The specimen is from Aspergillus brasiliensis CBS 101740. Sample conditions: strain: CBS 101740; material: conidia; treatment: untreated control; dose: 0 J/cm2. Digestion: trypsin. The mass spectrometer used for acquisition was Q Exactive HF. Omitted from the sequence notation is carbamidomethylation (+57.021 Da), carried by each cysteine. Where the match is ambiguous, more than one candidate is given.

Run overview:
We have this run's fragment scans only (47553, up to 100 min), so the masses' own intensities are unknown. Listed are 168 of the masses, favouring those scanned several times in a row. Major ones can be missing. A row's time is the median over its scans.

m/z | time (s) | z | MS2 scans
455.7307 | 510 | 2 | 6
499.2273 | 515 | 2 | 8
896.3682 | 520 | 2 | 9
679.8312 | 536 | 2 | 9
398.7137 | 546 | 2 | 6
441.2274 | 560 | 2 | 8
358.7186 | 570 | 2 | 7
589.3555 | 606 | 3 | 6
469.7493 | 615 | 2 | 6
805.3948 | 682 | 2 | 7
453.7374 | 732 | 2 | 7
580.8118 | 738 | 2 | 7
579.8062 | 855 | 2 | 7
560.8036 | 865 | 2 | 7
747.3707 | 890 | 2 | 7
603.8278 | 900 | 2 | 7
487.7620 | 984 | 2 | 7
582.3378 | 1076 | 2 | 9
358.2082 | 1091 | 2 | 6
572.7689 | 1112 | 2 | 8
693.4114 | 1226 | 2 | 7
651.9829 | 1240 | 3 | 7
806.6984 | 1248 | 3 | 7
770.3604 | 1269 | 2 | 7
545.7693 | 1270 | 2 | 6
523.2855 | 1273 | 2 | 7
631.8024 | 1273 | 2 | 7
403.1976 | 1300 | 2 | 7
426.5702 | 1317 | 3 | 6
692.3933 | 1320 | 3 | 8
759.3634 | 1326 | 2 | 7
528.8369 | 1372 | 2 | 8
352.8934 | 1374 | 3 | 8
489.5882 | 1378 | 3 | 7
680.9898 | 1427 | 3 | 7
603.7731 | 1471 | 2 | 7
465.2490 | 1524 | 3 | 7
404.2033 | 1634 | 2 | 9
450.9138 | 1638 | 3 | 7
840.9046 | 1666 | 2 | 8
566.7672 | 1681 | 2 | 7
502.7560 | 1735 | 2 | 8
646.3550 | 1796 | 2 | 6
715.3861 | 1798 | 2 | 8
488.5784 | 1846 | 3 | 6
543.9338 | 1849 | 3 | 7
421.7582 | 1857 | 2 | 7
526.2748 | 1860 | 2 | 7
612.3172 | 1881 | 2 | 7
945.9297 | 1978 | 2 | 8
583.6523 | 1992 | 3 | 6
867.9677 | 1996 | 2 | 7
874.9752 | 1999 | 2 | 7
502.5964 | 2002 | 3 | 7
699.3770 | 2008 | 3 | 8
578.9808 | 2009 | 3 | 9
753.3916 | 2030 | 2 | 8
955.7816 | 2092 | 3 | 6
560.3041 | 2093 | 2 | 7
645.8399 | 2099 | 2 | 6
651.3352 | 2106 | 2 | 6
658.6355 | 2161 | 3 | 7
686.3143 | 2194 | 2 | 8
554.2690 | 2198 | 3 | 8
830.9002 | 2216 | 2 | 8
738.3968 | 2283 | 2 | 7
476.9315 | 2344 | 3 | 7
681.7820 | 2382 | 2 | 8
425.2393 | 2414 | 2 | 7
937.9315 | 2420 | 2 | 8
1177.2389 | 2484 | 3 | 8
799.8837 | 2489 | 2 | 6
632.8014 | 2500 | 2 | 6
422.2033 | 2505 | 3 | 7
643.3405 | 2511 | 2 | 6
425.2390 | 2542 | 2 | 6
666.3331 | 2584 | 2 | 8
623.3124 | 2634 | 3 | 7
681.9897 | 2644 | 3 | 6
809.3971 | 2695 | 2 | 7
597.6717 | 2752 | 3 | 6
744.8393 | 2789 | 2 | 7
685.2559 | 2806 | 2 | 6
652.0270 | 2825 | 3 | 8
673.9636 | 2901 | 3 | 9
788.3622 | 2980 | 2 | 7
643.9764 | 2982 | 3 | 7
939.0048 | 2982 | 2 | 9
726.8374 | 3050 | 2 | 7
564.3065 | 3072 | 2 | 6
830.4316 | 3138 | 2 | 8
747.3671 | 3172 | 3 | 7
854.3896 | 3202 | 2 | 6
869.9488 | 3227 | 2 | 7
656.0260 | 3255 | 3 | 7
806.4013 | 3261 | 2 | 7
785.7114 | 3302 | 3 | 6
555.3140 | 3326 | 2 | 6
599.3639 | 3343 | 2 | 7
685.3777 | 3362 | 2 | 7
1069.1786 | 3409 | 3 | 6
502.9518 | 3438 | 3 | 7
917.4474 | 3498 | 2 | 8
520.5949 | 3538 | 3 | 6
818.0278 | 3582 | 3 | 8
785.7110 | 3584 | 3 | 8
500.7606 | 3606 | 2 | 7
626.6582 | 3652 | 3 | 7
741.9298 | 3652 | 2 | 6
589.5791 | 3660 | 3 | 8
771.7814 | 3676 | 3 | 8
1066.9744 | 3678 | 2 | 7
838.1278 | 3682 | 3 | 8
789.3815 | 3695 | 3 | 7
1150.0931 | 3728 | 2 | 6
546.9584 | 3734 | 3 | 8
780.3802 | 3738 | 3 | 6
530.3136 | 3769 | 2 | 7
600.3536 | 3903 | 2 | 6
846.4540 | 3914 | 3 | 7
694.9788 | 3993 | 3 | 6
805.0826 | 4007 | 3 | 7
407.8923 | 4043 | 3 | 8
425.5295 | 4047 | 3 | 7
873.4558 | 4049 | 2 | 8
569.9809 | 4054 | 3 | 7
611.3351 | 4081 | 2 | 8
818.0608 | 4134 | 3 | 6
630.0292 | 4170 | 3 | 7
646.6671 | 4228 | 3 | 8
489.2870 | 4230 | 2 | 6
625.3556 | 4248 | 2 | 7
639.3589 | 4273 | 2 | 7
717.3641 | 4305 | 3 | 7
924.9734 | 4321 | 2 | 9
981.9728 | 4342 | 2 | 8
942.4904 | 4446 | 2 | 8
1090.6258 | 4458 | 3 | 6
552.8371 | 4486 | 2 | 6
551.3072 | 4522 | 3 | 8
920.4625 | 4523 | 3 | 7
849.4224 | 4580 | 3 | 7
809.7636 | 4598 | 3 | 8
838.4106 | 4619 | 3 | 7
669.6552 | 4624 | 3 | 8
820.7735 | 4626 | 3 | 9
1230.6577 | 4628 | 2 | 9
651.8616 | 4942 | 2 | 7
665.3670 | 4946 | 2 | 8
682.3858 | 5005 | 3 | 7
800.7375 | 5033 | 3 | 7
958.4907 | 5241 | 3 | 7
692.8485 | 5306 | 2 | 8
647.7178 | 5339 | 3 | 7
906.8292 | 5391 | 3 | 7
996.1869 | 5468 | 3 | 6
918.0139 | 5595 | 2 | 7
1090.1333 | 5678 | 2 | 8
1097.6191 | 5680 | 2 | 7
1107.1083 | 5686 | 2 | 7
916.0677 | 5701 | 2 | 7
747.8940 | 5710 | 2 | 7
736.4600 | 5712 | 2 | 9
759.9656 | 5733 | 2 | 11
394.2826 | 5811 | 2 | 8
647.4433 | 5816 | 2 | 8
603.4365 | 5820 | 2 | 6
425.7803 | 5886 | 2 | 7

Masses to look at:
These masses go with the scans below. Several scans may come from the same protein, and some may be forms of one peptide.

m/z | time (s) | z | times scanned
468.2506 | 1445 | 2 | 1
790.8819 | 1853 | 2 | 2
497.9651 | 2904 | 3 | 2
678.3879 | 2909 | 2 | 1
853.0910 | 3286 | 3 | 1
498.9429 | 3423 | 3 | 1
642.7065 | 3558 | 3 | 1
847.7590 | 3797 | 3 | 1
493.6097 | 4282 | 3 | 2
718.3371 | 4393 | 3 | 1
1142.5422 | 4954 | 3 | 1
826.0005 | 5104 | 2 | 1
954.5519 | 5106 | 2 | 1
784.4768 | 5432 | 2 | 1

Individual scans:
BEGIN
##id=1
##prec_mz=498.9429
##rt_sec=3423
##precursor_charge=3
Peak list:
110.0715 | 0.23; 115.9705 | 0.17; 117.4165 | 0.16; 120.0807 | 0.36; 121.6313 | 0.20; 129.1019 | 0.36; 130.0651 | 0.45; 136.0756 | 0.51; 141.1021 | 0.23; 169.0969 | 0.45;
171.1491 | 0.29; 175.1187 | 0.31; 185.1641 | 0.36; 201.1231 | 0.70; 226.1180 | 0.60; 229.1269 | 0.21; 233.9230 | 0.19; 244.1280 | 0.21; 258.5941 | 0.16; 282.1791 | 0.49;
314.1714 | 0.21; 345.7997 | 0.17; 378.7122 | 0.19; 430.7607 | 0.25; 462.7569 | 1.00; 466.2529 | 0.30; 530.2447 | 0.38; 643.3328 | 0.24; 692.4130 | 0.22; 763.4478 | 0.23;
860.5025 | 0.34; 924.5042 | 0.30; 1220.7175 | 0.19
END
Matches:
1) GSVVDIPALIHAM[Oxidation]R: strong
Explained peaks:
110.07 → immonium H
175.12 → y1
226.12 → b3-H2O
244.13 → b3
282.18 → internal IPA
314.17 → internal VVD
378.71 → y6++
430.76 → y8-CH4SO++
462.76 → y8++
466.25 → y4-CH4SO
530.24 → y4
643.33 → y5
860.50 → y8-CH4SO
924.50 → y8

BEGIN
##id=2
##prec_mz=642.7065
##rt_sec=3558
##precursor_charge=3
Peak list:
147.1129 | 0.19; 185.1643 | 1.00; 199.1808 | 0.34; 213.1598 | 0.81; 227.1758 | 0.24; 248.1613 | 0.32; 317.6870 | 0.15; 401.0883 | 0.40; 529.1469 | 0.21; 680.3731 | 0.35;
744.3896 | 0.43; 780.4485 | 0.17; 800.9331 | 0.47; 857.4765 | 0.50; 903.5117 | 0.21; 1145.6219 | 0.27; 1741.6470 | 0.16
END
Matches:
1) VLLLENVNQTGRDILTK: strong
Explained peaks:
147.11 → y1
185.16 → a2
199.18 → internal LL-CO
213.16 → b2
227.18 → internal LL
248.16 → y2
744.39 → y13++
800.93 → y14++
857.48 → y15++
903.51 → y8
1145.62 → y10

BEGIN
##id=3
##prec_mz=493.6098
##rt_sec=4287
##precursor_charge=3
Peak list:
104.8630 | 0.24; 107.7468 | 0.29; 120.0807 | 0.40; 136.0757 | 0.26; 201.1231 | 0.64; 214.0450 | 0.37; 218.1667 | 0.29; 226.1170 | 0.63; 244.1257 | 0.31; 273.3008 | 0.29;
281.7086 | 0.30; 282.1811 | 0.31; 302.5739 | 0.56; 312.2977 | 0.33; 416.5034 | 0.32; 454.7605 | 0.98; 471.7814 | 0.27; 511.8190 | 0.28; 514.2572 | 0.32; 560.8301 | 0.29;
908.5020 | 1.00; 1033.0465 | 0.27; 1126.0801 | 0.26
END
Against scan 1, the neutral mass is about 16.00 Da lighter. Recurring here: that scan's b3. Moved by the same mass, divided by the ion's charge: that scan's y4 to 514.26, y8 to 908.50, y8++ to 454.76.
Matches:
1) GSVVDIPALIHAMR: weak
Explained peaks:
226.12 → b3-H2O
244.13 → b3
282.18 → internal IPA
454.76 → y8++
514.26 → y4
908.50 → y8

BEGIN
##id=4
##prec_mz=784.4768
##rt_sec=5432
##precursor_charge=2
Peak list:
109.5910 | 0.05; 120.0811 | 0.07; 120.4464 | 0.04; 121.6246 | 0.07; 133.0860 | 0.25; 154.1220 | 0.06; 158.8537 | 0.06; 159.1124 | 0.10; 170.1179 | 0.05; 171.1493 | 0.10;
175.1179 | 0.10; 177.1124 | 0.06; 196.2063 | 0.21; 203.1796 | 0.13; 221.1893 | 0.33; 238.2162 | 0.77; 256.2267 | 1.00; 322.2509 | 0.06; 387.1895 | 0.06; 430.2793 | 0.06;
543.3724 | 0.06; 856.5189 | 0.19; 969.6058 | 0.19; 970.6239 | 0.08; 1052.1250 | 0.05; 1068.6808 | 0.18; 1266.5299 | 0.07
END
Matches:
1) SVAELVIAEIIALAR: strong
Explained peaks:
159.11 → a2
175.12 → y1
387.19 → b4
430.28 → y4
856.52 → y8
969.61 → y9
1068.68 → y10

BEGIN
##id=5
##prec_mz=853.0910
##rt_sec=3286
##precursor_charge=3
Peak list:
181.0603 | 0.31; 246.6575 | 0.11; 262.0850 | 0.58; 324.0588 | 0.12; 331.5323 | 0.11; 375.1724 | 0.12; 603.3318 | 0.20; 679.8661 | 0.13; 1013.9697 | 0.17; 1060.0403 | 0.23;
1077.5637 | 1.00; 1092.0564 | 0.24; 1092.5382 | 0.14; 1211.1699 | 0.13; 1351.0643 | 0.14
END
Matches:
1) NM[Oxidation]IGQLQFEQM[Oxidation]KPGSYLINASR: weak
Explained peaks:
262.09 → b2
375.17 → b3
603.33 → y11++
1060.04 → y19-CH4SO++
1077.56 → y10
1092.06 → y19++

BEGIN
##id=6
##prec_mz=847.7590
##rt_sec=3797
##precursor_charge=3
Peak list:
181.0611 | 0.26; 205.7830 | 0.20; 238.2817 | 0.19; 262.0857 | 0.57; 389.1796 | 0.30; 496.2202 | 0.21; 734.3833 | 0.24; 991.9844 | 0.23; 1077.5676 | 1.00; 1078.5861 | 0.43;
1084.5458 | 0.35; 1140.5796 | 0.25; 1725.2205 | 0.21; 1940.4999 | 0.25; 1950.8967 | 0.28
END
Matches:
1) NM[Oxidation]IGQLQFEQMKPGSYLINASR: weak
Explained peaks:
262.09 → b2
1077.57 → y10
1140.58 → b20++

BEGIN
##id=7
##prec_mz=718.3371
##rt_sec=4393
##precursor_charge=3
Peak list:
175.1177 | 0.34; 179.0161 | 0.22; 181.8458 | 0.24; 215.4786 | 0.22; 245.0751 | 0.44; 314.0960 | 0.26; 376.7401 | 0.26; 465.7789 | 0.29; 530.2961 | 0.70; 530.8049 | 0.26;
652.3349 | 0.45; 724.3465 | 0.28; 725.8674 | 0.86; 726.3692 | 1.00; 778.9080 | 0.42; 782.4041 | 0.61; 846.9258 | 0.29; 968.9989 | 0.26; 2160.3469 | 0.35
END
Matches:
1) ESDEELFEDEPIEFIRR: strong
Explained peaks:
175.12 → y1
245.08 → internal DE
314.10 → b3-H2O
465.78 → y7++
530.30 → y8++
652.33 → y10++
725.87 → y11++
726.37 → y11++ iso1
782.40 → y12++
846.93 → y13++

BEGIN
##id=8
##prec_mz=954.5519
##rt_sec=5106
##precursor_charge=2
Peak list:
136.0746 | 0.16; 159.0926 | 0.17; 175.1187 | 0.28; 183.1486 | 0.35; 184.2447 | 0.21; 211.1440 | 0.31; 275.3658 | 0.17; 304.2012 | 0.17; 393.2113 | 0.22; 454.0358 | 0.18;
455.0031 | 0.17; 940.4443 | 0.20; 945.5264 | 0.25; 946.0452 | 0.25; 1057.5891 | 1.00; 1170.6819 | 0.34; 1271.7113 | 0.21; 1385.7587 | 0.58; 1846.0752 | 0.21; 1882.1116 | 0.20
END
Matches:
1) QAPILNTIGQSIVEAVVR: strong
Explained peaks:
175.12 → y1
183.15 → internal PI-CO
211.14 → internal PI
393.21 → b4-NH3
945.53 → prec-H2O++
946.05 → prec-NH3++
1057.59 → y10
1170.68 → y11
1271.71 → y12
1385.76 → y13

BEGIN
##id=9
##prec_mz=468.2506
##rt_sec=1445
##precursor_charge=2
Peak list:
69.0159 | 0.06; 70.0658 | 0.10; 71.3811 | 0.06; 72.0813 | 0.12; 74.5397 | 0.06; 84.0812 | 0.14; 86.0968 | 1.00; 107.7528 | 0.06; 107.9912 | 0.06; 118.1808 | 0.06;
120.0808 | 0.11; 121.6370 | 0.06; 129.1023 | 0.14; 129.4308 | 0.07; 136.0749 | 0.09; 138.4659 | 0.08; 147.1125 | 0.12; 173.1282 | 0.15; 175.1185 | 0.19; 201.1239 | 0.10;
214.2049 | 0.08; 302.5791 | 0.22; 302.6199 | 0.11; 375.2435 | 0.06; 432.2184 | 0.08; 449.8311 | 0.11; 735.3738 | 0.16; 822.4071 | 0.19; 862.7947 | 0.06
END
Matches:
1) ISGFVQER: strong
Explained peaks:
72.08 → immonium V
86.10 → immonium L/I
120.08 → immonium F
173.13 → a2
175.12 → y1
201.12 → b2
432.22 → y3
735.37 → y6
822.41 → y7

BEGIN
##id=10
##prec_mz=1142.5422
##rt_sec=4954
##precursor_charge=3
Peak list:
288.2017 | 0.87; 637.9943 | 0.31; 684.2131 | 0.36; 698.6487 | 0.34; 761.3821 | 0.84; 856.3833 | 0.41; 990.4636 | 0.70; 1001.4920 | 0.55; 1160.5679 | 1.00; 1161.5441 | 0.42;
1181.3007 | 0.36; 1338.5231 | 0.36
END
Matches:
1) VAGAALDVYPNEPAGNGDYFNQGLNDWATDLR via the M+2 peak: weak
2) VAGAALDVYPNEPAGN[Deamidated]GDYFNQGLNDWATDLR via the M+1 peak: very weak
Explained peaks under the best match:
288.20 → y2
761.38 → y6
990.46 → y8
1160.57 → y10

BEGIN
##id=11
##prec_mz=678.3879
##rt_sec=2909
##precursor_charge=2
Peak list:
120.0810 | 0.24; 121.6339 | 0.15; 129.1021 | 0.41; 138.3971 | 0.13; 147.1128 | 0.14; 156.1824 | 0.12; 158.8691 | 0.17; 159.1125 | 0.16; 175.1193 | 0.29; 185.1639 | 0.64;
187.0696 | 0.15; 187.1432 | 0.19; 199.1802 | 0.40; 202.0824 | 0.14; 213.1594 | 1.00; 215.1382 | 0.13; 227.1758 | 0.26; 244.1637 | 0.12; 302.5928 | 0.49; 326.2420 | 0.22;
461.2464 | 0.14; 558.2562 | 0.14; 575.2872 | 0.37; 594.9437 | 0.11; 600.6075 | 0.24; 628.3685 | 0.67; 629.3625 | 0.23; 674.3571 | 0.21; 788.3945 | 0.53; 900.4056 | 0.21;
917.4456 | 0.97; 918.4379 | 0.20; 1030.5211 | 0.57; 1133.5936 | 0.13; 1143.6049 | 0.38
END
Matches:
1) VLLLENVNQTGR: very strong
Explained peaks:
175.12 → y1
185.16 → a2
199.18 → internal LL-CO
213.16 → b2
227.18 → internal LL
326.24 → b3
461.25 → y4
558.26 → y5-NH3
575.29 → y5
674.36 → y6
788.39 → y7
900.41 → y8-NH3
917.45 → y8
1030.52 → y9
1143.60 → y10

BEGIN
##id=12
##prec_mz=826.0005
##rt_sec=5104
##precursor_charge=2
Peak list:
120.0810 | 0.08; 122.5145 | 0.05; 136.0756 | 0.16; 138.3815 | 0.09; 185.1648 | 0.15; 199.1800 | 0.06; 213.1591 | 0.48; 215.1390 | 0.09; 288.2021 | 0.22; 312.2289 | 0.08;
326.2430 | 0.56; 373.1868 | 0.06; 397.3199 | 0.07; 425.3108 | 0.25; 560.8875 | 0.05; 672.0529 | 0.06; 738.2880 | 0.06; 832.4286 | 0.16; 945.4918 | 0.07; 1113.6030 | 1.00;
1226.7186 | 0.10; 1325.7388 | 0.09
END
Matches:
1) VIIVIPAIPGFAGDLR: strong
Explained peaks:
120.08 → immonium F
185.16 → a2
213.16 → b2
288.20 → y2
326.24 → b3
373.19 → internal PGFA
425.31 → b4
832.43 → y8
1113.60 → y11

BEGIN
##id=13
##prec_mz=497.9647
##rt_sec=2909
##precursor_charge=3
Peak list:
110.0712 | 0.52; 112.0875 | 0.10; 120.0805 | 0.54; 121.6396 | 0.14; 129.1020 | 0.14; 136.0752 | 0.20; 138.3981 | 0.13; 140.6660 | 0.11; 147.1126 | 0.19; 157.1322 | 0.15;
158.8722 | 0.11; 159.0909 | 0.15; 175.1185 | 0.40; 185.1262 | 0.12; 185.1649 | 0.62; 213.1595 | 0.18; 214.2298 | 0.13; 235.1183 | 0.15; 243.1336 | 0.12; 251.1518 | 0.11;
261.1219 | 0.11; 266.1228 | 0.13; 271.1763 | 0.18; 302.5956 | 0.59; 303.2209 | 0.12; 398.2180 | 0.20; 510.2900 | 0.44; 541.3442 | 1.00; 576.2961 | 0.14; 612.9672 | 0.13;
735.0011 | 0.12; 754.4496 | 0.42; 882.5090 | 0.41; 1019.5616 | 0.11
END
Matches:
1) VIFIHQNVPGVLR: very strong
Explained peaks:
110.07 → immonium H
112.09 → immonium R-NH3
120.08 → immonium F
175.12 → y1
185.16 → a2
213.16 → b2
251.15 → internal IH
266.12 → internal HQ
271.18 → y5++
398.22 → internal FIH
510.29 → y9++
541.34 → y5
754.45 → y7
882.51 → y8
1019.56 → y9

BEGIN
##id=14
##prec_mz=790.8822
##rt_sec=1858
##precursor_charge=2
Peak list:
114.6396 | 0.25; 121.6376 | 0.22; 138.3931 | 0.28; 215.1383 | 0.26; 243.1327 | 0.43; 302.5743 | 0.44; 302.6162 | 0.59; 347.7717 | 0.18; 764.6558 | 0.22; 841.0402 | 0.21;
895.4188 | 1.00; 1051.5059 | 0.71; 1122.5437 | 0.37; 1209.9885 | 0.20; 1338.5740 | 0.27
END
Matches:
1) LESEAGVTYNDVQR: strong
Explained peaks:
215.14 → a2
243.13 → b2
895.42 → y7
1051.51 → y9
1122.54 → y10

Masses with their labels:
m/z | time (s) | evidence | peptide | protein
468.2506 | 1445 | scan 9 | ISGFVQER | Importin N-terminal domain-containing protein (A0A1L9UC04)
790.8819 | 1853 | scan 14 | LESEAGVTYNDVQR | Phospholipase (A0A1L9ULB3)
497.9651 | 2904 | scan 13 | VIFIHQNVPGVLR | Phosphoglycerate dehydrogenase (A0A1L9UB71)
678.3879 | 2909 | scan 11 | VLLLENVNQTGR | Phosphoglycerate dehydrogenase (A0A1L9UB71)
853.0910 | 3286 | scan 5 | NM[Oxidation]IGQLQFEQM[Oxidation]KPGSYLINASR (uncertain) | Phosphoglycerate dehydrogenase (A0A1L9UB71), if the peptide is right
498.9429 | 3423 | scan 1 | GSVVDIPALIHAM[Oxidation]R | Phosphoglycerate dehydrogenase (A0A1L9UB71)
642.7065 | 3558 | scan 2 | VLLLENVNQTGRDILTK | Phosphoglycerate dehydrogenase (A0A1L9UB71)
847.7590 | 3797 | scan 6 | NM[Oxidation]IGQLQFEQMKPGSYLINASR (uncertain) | Phosphoglycerate dehydrogenase (A0A1L9UB71), if the peptide is right
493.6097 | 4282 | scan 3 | GSVVDIPALIHAMR (uncertain) | Phosphoglycerate dehydrogenase (A0A1L9UB71), if the peptide is right
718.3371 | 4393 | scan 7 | ESDEELFEDEPIEFIRR | Importin N-terminal domain-containing protein (A0A1L9UC04)
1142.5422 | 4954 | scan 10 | VAGAALDVYPNEPAGNGDYFNQGLNDWATDLR via the M+2 peak (only a guess) | Phosphoglycerate dehydrogenase (A0A1L9UB71), if the peptide is right
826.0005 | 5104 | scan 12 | VIIVIPAIPGFAGDLR | Phospholipase (A0A1L9ULB3)
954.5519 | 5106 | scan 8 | QAPILNTIGQSIVEAVVR | Phospholipase (A0A1L9ULB3)
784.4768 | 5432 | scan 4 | SVAELVIAEIIALAR | Phosphoglycerate dehydrogenase (A0A1L9UB71)

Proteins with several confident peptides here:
- Scans 1, 2, 4, 11 and 13: 5 peptides of Phosphoglycerate dehydrogenase (ASPBRDRAFT_184765, A0A1L9UB71). These scans cover residues 67-83, 164-178, 294-307 and 405-417 of its 490 residues. Scans 3, 5, 6 and 10 may belong here too.
- Scans 7 and 9: 2 peptides of Importin N-terminal domain-containing protein (ASPBRDRAFT_132044, A0A1L9UC04). These scans cover residues 351-367 and 941-948 of its 962 residues.
- Scans 8, 12 and 14: 3 peptides of Phospholipase (ASPBRDRAFT_29331, A0A1L9ULB3). These scans cover residues 413-430, 440-455 and 515-528 of its 840 residues.